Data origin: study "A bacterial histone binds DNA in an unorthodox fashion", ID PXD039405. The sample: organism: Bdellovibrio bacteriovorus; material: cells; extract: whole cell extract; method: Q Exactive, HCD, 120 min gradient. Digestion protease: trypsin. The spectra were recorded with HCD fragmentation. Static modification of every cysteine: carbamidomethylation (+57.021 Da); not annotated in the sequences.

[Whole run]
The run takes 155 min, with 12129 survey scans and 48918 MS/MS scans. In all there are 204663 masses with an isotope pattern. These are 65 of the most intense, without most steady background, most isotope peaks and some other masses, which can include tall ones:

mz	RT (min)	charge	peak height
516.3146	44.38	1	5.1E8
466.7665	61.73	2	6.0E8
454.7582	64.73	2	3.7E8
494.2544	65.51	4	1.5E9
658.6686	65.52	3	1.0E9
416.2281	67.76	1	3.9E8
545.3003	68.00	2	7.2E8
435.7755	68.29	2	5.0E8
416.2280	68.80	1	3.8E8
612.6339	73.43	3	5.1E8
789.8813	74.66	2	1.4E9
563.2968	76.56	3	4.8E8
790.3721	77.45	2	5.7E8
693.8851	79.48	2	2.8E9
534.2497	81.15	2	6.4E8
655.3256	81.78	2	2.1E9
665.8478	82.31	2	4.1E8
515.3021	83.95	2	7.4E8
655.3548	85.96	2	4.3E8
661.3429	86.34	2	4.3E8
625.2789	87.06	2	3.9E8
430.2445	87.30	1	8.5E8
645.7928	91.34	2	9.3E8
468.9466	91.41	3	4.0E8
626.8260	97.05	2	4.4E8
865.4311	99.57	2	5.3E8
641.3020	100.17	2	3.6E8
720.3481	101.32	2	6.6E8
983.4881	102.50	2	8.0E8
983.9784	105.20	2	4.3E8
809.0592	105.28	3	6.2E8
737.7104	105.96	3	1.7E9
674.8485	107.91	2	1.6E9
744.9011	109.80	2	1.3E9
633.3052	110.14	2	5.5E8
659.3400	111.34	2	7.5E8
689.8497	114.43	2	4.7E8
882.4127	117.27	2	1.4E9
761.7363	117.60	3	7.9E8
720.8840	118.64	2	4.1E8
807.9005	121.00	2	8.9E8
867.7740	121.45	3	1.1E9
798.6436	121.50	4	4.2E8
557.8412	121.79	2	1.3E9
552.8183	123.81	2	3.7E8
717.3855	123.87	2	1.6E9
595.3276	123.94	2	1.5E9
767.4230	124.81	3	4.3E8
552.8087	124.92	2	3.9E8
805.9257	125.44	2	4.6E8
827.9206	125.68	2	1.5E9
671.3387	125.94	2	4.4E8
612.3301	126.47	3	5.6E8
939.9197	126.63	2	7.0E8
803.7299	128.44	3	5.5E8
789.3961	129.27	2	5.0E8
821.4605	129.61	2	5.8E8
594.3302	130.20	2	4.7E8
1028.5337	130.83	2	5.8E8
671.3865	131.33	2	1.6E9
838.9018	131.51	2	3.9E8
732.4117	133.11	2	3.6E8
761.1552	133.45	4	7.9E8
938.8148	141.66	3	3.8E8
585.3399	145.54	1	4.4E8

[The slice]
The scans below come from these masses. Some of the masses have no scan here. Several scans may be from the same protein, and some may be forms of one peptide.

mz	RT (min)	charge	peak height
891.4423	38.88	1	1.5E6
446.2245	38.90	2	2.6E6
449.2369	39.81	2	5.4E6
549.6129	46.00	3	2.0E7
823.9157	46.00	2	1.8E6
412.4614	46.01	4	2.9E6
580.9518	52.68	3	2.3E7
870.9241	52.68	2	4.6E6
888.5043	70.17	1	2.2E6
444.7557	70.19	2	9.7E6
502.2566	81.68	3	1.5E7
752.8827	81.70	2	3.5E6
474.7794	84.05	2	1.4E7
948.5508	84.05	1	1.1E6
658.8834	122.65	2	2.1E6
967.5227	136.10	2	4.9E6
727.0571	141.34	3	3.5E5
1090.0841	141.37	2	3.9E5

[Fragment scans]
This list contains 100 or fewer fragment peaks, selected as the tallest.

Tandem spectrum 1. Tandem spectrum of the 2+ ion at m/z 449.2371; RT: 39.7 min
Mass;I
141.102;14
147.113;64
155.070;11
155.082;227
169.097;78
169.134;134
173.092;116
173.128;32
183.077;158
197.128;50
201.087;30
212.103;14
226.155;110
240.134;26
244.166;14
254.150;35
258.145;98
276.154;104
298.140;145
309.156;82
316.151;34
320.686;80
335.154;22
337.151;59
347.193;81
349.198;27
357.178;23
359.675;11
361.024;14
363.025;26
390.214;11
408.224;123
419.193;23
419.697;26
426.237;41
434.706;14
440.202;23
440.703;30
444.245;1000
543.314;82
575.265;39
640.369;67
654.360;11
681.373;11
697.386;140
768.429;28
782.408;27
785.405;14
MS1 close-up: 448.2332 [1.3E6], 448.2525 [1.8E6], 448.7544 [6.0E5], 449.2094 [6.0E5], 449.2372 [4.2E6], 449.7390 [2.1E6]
Annotated peaks: y1 at 147.11 | y2 at 276.15 | y3 at 347.19 | y4 at 444.25 | y5 at 543.31 | y6 at 640.37 | y6²⁺ at 320.69 | y7 at 697.39 | y7²⁺ at 349.20 | y8 at 768.43 | b2 at 201.09 | y2-H2O at 258.15 | y4-H2O at 426.24 | b2-H2O at 183.08 | b4-H2O at 337.15 | a2 at 173.09 | int. PA-CO at 141.10 | int. GP at 155.08 | int. PA at 169.10 | int. PV-CO at 169.13 | int. PV at 197.13 | int. GPV at 254.15 | int. PAE at 298.14
Peptide candidates:
#1 EAGPVPAEK: almost certain
From: carbonic anhydrase (Bd1735, Q6MMA1)

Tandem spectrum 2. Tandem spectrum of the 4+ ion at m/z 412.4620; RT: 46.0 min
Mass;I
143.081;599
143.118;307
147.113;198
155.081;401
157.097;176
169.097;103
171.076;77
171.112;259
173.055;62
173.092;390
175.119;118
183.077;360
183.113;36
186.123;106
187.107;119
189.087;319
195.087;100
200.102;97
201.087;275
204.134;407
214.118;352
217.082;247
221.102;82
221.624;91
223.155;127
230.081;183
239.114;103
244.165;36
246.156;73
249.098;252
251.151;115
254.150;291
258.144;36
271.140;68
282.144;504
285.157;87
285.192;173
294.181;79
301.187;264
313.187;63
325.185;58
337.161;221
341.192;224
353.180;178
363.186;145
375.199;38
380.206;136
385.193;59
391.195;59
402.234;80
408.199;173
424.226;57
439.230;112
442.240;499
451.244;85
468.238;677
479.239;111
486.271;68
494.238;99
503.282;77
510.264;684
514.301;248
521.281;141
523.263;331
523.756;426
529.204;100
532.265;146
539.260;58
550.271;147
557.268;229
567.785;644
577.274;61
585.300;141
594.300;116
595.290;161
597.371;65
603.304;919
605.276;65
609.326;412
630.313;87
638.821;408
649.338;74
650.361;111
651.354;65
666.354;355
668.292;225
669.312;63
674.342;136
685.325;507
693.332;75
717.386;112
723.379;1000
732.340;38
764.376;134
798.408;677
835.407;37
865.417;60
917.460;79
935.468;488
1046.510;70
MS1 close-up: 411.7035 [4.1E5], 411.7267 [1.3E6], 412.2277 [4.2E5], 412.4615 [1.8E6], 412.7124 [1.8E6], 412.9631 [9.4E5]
Annotated peaks: y1 at 147.11 | y2 at 204.13 | y3 at 341.19 | y4 at 442.24 | y4²⁺ at 221.62 | y5 at 557.27 | y6 at 685.33 | y7 at 798.41 | y8 at 935.47 | y8²⁺ at 468.24 | y9²⁺ at 532.27 | y10²⁺ at 567.79 | y12²⁺ at 638.82 | y13²⁺ at 674.34 | b2 at 201.09 | b12²⁺ at 603.30 | y2-H2O at 186.12 | y2-NH3 at 187.11 | y4-H2O at 424.23 | y5-H2O at 539.26 | y7-NH3²⁺ at 391.20 | y8-H2O at 917.46 | y9-NH3 at 1046.51 | y9-H2O²⁺ at 523.26 | y9-NH3²⁺ at 523.76 | y12-NH3²⁺ at 630.31 | b2-H2O at 183.08 | b3-H2O at 282.14 | b4-H2O at 353.18 | a2 at 173.09 | int. AA at 143.08 | int. AV-CO at 143.12 | int. AV at 171.11 | int. DT-CO at 189.09 | int. HG at 195.09 | int. AQ at 200.10 | int. DT at 217.08 | int. TH-H2O at 221.10 | int. HI-CO at 223.16 | int. TH at 239.11 | int. HI at 251.15 | int. AAQ at 271.14 | int. AAAA at 285.16 | int. AQH at 337.16 | int. AAQH at 408.20 | int. HIQD at 494.24
Peptide candidates:
#1 EAVAAAAQHIQDTHGK: almost certain
From: carbonic anhydrase (Bd1735, Q6MMA1)
Looks chimeric with: VGGVATYR [z=2] - b2 at 157.10 | y1 at 175.12 | b3 at 214.12 | b4 at 313.19 | y3 at 439.23 | y4 at 510.26 | y6 at 666.35 | y7 at 723.38

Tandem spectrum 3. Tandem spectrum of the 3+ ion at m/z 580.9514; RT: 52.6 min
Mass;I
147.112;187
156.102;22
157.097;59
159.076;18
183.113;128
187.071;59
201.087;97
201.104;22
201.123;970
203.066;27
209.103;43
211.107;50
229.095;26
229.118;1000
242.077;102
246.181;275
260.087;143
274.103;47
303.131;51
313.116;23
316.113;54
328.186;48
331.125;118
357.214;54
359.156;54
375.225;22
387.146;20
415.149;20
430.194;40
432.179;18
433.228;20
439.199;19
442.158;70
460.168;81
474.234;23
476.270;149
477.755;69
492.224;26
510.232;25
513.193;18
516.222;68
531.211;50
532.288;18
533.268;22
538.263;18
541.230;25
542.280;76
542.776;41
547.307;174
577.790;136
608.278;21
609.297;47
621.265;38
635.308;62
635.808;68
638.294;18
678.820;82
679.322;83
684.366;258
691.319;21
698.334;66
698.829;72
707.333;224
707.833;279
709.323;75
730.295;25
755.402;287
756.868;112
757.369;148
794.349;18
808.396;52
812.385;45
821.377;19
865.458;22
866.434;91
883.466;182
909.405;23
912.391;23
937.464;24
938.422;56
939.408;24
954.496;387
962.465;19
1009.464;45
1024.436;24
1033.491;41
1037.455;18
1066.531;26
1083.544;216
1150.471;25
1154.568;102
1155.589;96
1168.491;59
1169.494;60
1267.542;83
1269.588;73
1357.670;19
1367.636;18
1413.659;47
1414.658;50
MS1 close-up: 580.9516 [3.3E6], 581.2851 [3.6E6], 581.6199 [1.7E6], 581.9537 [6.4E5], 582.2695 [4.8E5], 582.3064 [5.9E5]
Annotated peaks: y1 at 147.11 | y2 at 246.18 | y3 at 375.23 | y4 at 476.27 | y5 at 547.31 | y6 at 684.37 | y7 at 755.40 | y8 at 883.47 | y9 at 954.50 | y9²⁺ at 477.76 | y10 at 1083.54 | y10²⁺ at 542.28 | y11 at 1154.57 | y11²⁺ at 577.79 | y12 at 1269.59 | y12²⁺ at 635.31 | y13²⁺ at 678.82 | y14 at 1413.66 | y14²⁺ at 707.33 | y15²⁺ at 756.87 | y16²⁺ at 821.38 | b2 at 229.12 | b3 at 328.19 | y3-H2O at 357.21 | y8-H2O at 865.46 | y8-NH3 at 866.43 | y8-H2O²⁺ at 433.23 | y9-NH3 at 937.46 | y10-NH3 at 1066.53 | y10-H2O²⁺ at 533.27 | y14-H2O²⁺ at 698.33 | y14-NH3²⁺ at 698.83 | y16-H2O²⁺ at 812.39 | b2-H2O at 211.11 | a2 at 201.12 | int. VG at 157.10 | int. DA-CO at 159.08 | int. DA at 187.07 | int. AE at 201.09 | int. SD at 203.07 | int. AH at 209.10 | int. GSD-H2O at 242.08 | int. GSD at 260.09 | int. SDA at 274.10 | int. DAE at 316.11 | int. GSDA at 331.13 | int. VGSD at 359.16 | y12²⁺+i at 635.81 | y13²⁺+i at 679.32 | y14²⁺+i at 707.83 | y15²⁺+i at 757.37 | y14+i at 1414.66
Peptide candidates:
#1 VEVGSDAEAQAHATEVK: almost certain
From: carbonic anhydrase (Bd1735, Q6MMA1)

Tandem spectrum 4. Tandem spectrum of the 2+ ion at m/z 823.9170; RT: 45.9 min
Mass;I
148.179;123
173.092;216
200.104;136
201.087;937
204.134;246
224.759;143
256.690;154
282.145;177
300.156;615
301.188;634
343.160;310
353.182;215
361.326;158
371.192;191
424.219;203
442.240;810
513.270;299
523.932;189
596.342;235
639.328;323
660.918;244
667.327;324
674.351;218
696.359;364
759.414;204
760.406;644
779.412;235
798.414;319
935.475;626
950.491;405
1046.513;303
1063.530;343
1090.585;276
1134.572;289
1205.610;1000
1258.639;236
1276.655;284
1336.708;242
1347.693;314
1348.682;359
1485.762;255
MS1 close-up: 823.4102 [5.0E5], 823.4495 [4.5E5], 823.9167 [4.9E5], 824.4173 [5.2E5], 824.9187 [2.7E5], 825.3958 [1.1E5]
The same neutral mass as scan 2, at another charge and at about the same time. Shared peaks include that scan's b2, y2, y4, y7, y8 and y13²⁺.
Annotated peaks: y2 at 204.13 | y4 at 442.24 | y7 at 798.41 | y8 at 935.48 | y9 at 1063.53 | y10 at 1134.57 | y12 at 1276.66 | y13 at 1347.69 | y13²⁺ at 674.35 | b2 at 201.09 | b3 at 300.16 | b4 at 371.19 | b6 at 513.27 | b11 at 1090.59 | b12 at 1205.61 | y6-H2O at 667.33 | y9-NH3 at 1046.51 | y12-H2O at 1258.64 | b3-H2O at 282.15 | b4-H2O at 353.18 | b5-H2O at 424.22 | a2 at 173.09 | int. AQ at 200.10
Peptide candidates:
#1 EAVAAAAQHIQDTHGK: almost certain
From: carbonic anhydrase (Bd1735, Q6MMA1)

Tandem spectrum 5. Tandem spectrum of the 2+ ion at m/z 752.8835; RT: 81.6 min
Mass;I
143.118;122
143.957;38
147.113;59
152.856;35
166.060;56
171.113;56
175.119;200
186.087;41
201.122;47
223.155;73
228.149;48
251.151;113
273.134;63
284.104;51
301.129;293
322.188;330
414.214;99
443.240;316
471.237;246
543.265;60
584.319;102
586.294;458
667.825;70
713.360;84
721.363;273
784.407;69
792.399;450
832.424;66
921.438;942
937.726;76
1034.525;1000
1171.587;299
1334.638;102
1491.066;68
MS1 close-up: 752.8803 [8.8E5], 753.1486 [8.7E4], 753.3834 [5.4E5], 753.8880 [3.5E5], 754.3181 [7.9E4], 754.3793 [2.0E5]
Annotated peaks: y1 at 175.12 | y2 at 322.19 | y6 at 721.36 | y7 at 792.40 | y8 at 921.44 | y9 at 1034.53 | y10 at 1171.59 | y10²⁺ at 586.29 | y11 at 1334.64 | y11²⁺ at 667.83 | b2 at 171.11 | b4 at 471.24 | b5 at 584.32 | b6 at 713.36 | b7 at 784.41 | a2 at 143.12 | a4 at 443.24 | int. HL-CO at 223.16 | int. HL at 251.15 | int. YH-CO at 273.13 | int. YH at 301.13 | int. YHL at 414.21
Peptide candidates:
#1 AVYHLEAGNVEFR: almost certain
From: carbonic anhydrase (Bd1735, Q6MMA1)

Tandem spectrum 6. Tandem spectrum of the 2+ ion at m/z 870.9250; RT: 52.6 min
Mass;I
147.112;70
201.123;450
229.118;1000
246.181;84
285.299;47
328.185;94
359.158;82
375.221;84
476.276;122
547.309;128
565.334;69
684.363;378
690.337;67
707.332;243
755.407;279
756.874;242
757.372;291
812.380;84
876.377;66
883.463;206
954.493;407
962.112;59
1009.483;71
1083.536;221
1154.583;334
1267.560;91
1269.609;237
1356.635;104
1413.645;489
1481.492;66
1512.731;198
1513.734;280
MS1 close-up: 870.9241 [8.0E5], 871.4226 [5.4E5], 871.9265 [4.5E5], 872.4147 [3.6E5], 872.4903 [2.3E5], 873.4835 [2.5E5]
Same neutral mass as scan 3, at another charge and at about the same time. The peaks in common include that scan's y8, y9, y10, y11, y12, y14, y14²⁺ and y15²⁺.
Annotated peaks: y1 at 147.11 | y2 at 246.18 | y3 at 375.22 | y4 at 476.28 | y5 at 547.31 | y6 at 684.36 | y7 at 755.41 | y8 at 883.46 | y9 at 954.49 | y10 at 1083.54 | y11 at 1154.58 | y12 at 1269.61 | y13 at 1356.64 | y14 at 1413.65 | y14²⁺ at 707.33 | y15 at 1512.73 | y15²⁺ at 756.87 | b2 at 229.12 | b3 at 328.19 | y16-H2O²⁺ at 812.38 | a2 at 201.12 | int. VGSD at 359.16 | y15²⁺+i at 757.37 | y15+i at 1513.73
Peptide candidates:
#1 VEVGSDAEAQAHATEVK: almost certain
From: carbonic anhydrase (Bd1735, Q6MMA1)

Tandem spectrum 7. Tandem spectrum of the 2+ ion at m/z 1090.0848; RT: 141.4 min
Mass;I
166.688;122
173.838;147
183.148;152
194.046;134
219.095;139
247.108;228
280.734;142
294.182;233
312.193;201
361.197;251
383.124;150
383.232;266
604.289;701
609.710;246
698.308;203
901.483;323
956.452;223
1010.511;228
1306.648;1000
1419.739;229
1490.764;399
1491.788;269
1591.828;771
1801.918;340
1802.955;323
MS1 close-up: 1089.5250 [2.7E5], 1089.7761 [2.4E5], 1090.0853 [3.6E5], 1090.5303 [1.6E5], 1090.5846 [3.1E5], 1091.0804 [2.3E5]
Annotated peaks: y2 at 361.20 | y5 at 604.29 | y11 at 1306.65 | y12 at 1419.74 | y13 at 1490.76 | y14 at 1591.83 | y16²⁺ at 901.48 | b2-H2O at 247.11 | b17-NH3 at 1801.92 | int. TLP-H2O at 294.18 | int. TLP at 312.19
Peptide candidates:
#1 YTLPLTAINQFLTVGGEWR: highly likely
From: Colicin I receptor (cirA, P17315, Escherichia coli)

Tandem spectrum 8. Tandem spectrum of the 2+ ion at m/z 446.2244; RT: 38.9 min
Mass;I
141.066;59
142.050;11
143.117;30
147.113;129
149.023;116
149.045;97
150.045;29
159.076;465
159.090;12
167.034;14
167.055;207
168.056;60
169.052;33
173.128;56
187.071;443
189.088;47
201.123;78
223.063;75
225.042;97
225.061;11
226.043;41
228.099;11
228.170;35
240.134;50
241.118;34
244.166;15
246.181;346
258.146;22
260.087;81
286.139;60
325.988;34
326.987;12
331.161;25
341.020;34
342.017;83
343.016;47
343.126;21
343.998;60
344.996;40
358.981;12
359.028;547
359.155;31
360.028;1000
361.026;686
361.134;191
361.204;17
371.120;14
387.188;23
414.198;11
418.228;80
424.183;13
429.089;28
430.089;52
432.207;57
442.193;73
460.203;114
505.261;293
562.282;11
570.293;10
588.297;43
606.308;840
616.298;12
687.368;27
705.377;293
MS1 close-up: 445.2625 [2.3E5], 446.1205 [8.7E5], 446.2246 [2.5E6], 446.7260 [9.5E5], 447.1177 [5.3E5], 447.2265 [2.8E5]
Annotated peaks: y1 at 147.11 | y2 at 246.18 | y3 at 361.20 | y4 at 418.23 | y5 at 505.26 | y6 at 606.31 | y7 at 705.38 | b2 at 187.07 | b3 at 286.14 | b4 at 387.19 | y2-H2O at 228.17 | y6-H2O at 588.30 | y7-H2O at 687.37 | a2 at 159.08 | a3 at 258.15 | int. VT-CO at 173.13 | int. TS at 189.09 | int. VT at 201.12 | int. SGD at 260.09 | int. SGDV at 359.16 | int. TSGD at 361.13
Peptide candidates:
#1 DAVTSGDVK: almost certain
From: carbonic anhydrase (Bd1735, Q6MMA1)

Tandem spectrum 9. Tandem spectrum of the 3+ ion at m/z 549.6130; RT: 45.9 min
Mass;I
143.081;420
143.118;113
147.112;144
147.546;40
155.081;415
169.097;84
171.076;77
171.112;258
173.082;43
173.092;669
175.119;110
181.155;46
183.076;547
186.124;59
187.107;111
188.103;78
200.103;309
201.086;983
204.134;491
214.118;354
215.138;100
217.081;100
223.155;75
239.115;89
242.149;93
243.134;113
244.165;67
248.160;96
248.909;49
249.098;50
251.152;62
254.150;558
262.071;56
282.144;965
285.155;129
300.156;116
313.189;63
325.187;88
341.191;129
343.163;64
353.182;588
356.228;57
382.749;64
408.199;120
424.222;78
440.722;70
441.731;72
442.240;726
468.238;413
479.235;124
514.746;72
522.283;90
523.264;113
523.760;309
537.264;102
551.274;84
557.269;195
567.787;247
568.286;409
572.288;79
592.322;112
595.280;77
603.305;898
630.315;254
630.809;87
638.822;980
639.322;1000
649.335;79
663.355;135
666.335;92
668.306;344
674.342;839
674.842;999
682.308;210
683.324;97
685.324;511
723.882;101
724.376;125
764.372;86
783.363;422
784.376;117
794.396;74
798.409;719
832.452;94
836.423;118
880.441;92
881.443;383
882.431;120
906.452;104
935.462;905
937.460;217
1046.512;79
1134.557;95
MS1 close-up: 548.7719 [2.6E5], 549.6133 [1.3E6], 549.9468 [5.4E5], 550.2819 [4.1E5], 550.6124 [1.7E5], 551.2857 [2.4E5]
Same neutral mass as scan 2, in a different charge state and at about the same time. Recurring here: that scan's y5, y6, y7, y8, y8²⁺, y10²⁺, y12²⁺ and y13²⁺.
Annotated peaks: y1 at 147.11 | y2 at 204.13 | y3 at 341.19 | y4 at 442.24 | y5 at 557.27 | y6 at 685.32 | y6²⁺ at 343.16 | y7 at 798.41 | y8 at 935.46 | y8²⁺ at 468.24 | y10 at 1134.56 | y10²⁺ at 567.79 | y12²⁺ at 638.82 | y13²⁺ at 674.34 | y14²⁺ at 723.88 | b2 at 201.09 | b3 at 300.16 | b12²⁺ at 603.31 | y2-H2O at 186.12 | y2-NH3 at 187.11 | y6-NH3 at 668.31 | y9-NH3 at 1046.51 | y9-H2O²⁺ at 523.26 | y9-NH3²⁺ at 523.76 | y12-NH3²⁺ at 630.32 | b2-H2O at 183.08 | b3-H2O at 282.14 | b4-H2O at 353.18 | b5-H2O at 424.22 | b11-NH3²⁺ at 537.26 | a2 at 173.09 | int. AA at 143.08 | int. AV-CO at 143.12 | int. AV at 171.11 | int. AQ at 200.10 | int. AAA at 214.12 | int. DT at 217.08 | int. HI-CO at 223.16 | int. TH at 239.12 | int. IQ at 242.15 | int. HI at 251.15 | int. AAAA at 285.16 | int. AVAA at 313.19 | int. AAQH at 408.20 | y12²⁺+i at 639.32 | y13²⁺+i at 674.84
Peptide candidates:
#1 EAVAAAAQHIQDTHGK: almost certain
From: carbonic anhydrase (Bd1735, Q6MMA1)

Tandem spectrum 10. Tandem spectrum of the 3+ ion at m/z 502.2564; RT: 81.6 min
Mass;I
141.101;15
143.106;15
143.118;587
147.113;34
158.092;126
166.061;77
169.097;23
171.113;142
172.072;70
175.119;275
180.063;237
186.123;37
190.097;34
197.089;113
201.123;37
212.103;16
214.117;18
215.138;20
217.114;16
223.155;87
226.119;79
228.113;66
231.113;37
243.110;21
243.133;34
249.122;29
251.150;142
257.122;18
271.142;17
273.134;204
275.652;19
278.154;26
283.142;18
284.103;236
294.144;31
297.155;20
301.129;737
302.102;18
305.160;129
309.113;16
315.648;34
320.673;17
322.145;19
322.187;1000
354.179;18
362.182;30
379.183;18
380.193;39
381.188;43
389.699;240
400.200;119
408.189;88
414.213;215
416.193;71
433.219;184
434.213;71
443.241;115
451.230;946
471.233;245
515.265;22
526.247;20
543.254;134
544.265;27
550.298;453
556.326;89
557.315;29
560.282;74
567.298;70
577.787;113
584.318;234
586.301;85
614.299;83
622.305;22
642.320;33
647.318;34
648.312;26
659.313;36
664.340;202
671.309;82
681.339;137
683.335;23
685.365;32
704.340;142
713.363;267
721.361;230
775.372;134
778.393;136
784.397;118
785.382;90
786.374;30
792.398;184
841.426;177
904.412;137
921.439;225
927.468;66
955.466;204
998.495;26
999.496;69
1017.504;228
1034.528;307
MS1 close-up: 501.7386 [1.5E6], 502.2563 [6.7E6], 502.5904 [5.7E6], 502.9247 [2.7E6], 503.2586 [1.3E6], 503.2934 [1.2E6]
Same neutral mass as scan 5, at another charge and at about the same time. Recurring here: scan 5's b7, y1, y2, y6, y7, y8, y9 and y10²⁺.
Annotated peaks: y1 at 175.12 | y2 at 322.19 | y3 at 451.23 | y3²⁺ at 226.12 | y4 at 550.30 | y4²⁺ at 275.65 | y5 at 664.34 | y6 at 721.36 | y7 at 792.40 | y8 at 921.44 | y9 at 1034.53 | y10²⁺ at 586.30 | b2 at 171.11 | b4 at 471.23 | b5 at 584.32 | b6 at 713.36 | b7 at 784.40 | b8 at 841.43 | b9 at 955.47 | y1-NH3 at 158.09 | y2-NH3 at 305.16 | y3-H2O at 433.22 | y3-H2O²⁺ at 217.11 | y5-NH3 at 647.32 | y6-NH3 at 704.34 | y7-NH3 at 775.37 | y8-NH3 at 904.41 | y9-NH3 at 1017.50 | y10-NH3²⁺ at 577.79 | y11-NH3²⁺ at 659.31 | a2 at 143.12 | a4 at 443.24 | a5 at 556.33 | a6 at 685.37 | a9 at 927.47 | int. GN at 172.07 | int. NV-CO at 186.12 | int. NV at 214.12 | int. LE-CO at 215.14 | int. HL-CO at 223.16 | int. AGN at 243.11 | int. LE at 243.13 | int. HL at 251.15 | int. GNV at 271.14 | int. YH-CO at 273.13 | int. YH at 301.13 | int. HLE-H2O at 362.18 | int. HLE at 380.19 | int. VYH at 400.20 | int. YHL at 414.21 | int. YHLE at 543.25
Peptide candidates:
#1 AVYHLEAGNVEFR: almost certain
From: carbonic anhydrase (Bd1735, Q6MMA1)

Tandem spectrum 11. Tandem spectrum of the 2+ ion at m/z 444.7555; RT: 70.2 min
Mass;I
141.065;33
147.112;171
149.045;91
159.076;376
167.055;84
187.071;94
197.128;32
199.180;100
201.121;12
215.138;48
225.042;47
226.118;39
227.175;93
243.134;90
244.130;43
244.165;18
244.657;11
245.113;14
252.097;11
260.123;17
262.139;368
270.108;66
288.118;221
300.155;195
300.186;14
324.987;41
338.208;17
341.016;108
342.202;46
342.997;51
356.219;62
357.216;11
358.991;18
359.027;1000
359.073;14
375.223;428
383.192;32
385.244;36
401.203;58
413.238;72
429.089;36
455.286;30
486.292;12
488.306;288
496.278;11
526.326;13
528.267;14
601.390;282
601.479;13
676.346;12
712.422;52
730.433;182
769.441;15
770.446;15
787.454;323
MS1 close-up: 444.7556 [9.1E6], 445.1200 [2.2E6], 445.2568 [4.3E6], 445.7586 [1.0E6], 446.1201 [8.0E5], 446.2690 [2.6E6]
Annotated peaks: y1 at 147.11 | y2 at 262.14 | y3 at 375.22 | y4 at 488.31 | y4²⁺ at 244.66 | y5 at 601.39 | y6 at 730.43 | y7 at 787.45 | b2 at 159.08 | b3 at 288.12 | b4 at 401.20 | y2-H2O at 244.13 | y2-NH3 at 245.11 | y3-H2O at 357.22 | y6-H2O at 712.42 | y7-H2O at 769.44 | b2-H2O at 141.07 | b3-H2O at 270.11 | b4-H2O at 383.19 | b5-H2O at 496.28 | a3 at 260.12 | int. GE at 187.07 | int. LI-CO at 199.18 | int. EL-CO at 215.14 | int. LI at 227.18 | int. EL at 243.13 | int. GEL at 300.16 | int. ELI-H2O at 338.21 | int. ILD at 342.20 | int. ELI at 356.22 | int. GELI at 413.24 | int. LILD at 455.29
Peptide candidates:
#1 TGELILDK: almost certain
From: carbonic anhydrase (Bd1735, Q6MMA1)

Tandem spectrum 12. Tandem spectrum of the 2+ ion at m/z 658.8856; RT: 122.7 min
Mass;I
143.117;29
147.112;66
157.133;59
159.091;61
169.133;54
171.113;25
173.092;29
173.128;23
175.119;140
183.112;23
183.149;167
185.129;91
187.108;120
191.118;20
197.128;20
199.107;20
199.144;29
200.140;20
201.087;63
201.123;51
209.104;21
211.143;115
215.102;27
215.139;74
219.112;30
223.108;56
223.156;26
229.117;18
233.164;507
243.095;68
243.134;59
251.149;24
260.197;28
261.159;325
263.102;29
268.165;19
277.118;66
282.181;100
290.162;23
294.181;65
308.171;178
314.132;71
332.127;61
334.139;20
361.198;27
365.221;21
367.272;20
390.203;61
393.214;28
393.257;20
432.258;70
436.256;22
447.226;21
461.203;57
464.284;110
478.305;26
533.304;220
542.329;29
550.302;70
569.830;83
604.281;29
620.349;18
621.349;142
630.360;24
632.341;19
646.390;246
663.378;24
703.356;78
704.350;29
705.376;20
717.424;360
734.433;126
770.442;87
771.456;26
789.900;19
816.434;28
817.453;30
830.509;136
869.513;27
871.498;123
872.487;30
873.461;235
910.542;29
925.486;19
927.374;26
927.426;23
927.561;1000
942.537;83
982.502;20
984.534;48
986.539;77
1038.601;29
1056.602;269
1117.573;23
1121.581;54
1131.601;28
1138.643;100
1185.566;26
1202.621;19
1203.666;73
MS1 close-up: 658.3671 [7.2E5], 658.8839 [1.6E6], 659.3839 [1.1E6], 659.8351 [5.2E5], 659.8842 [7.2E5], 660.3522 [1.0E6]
Annotated peaks: y1 at 175.12 | y4 at 432.26 | y5 at 533.30 | y6 at 646.39 | y7 at 717.42 | y8 at 830.51 | y9 at 927.56 | y9²⁺ at 464.28 | y10 at 1056.60 | y11 at 1203.67 | b2 at 261.16 | b3 at 390.20 | y9-NH3 at 910.54 | y10-H2O at 1038.60 | a2 at 233.16 | int. LA-CO at 157.13 | int. PL-CO at 183.15 | int. LA at 185.13 | int. LT-H2O at 197.13 | int. PL at 211.14 | int. LT at 215.14 | int. FE at 277.12 | int. PLA at 282.18
Peptide candidates:
#1 IFEPLALTTGVR: almost certain
From: Colicin I receptor (cirA, P17315, Escherichia coli)
Looks chimeric with: LGHIELATPVAHIWFLR [z=3] - b2 at 171.11 | b3 at 308.17 | y4 at 621.35 | b6 at 663.38 | y5 at 734.43 | y6 at 871.50 | y9 at 1138.64

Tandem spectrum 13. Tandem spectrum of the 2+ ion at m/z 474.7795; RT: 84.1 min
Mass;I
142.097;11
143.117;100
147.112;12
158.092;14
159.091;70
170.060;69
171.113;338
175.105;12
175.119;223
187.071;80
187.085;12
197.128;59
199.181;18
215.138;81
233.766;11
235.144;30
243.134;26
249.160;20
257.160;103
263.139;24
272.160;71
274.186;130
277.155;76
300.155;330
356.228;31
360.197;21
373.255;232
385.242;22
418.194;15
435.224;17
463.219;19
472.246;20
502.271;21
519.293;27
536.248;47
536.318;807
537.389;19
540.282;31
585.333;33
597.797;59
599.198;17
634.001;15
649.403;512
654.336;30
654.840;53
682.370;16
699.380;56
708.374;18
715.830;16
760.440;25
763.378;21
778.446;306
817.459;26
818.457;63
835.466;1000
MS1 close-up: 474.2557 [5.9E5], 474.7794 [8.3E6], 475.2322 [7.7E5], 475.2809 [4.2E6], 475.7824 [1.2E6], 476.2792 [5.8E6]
Annotated peaks: y1 at 175.12 | y2 at 274.19 | y3 at 373.26 | y4 at 536.32 | y5 at 649.40 | y6 at 778.45 | y7 at 835.47 | b2 at 171.11 | b3 at 300.16 | y1-NH3 at 158.09 | y2-NH3 at 257.16 | y3-NH3 at 356.23 | y4-NH3 at 519.29 | y6-H2O at 760.44 | y7-H2O at 817.46 | a2 at 143.12 | a3 at 272.16 | int. GE at 187.07 | int. EI-CO at 215.14 | int. YV-CO at 235.14 | int. EI at 243.13 | int. IY-CO at 249.16 | int. YV at 263.14 | int. IY at 277.16 | int. GEIY at 463.22
Peptide candidates:
#1 LGEIYVVR: almost certain
From: carbonic anhydrase (Bd1735, Q6MMA1)

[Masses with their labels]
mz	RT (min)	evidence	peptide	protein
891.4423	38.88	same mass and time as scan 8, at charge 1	DAVTSGDVK	carbonic anhydrase (Q6MMA1)
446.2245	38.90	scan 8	DAVTSGDVK	carbonic anhydrase (Q6MMA1)
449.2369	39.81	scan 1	EAGPVPAEK	carbonic anhydrase (Q6MMA1)
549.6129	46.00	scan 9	EAVAAAAQHIQDTHGK	carbonic anhydrase (Q6MMA1)
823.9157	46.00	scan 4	EAVAAAAQHIQDTHGK	carbonic anhydrase (Q6MMA1)
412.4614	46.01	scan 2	EAVAAAAQHIQDTHGK	carbonic anhydrase (Q6MMA1)
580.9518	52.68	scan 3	VEVGSDAEAQAHATEVK	carbonic anhydrase (Q6MMA1)
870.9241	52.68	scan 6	VEVGSDAEAQAHATEVK	carbonic anhydrase (Q6MMA1)
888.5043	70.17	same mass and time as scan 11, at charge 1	TGELILDK	carbonic anhydrase (Q6MMA1)
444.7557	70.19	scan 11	TGELILDK	carbonic anhydrase (Q6MMA1)
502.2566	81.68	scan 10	AVYHLEAGNVEFR	carbonic anhydrase (Q6MMA1)
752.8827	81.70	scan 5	AVYHLEAGNVEFR	carbonic anhydrase (Q6MMA1)
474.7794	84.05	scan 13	LGEIYVVR	carbonic anhydrase (Q6MMA1)
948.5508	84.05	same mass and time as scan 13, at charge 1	LGEIYVVR	carbonic anhydrase (Q6MMA1)
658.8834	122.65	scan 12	IFEPLALTTGVR	cirA
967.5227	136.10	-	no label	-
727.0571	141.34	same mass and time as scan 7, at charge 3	YTLPLTAINQFLTVGGEWR	cirA
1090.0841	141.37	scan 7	YTLPLTAINQFLTVGGEWR	cirA

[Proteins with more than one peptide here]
- Scans 1, 2, 3, 4, 5, 6, 8, 9, 10, 11 and 13: 7 peptides of carbonic anhydrase (Bd1735, Q6MMA1). These scans cover residues 107-139, 143-151, 209-224, 272-280 and 284-296 of its 296 residues.
- Scans 7 and 12: 2 peptides of Colicin I receptor (cirA, P17315, Escherichia coli). These scans cover residues 321-339 and 372-383 of its 663 residues.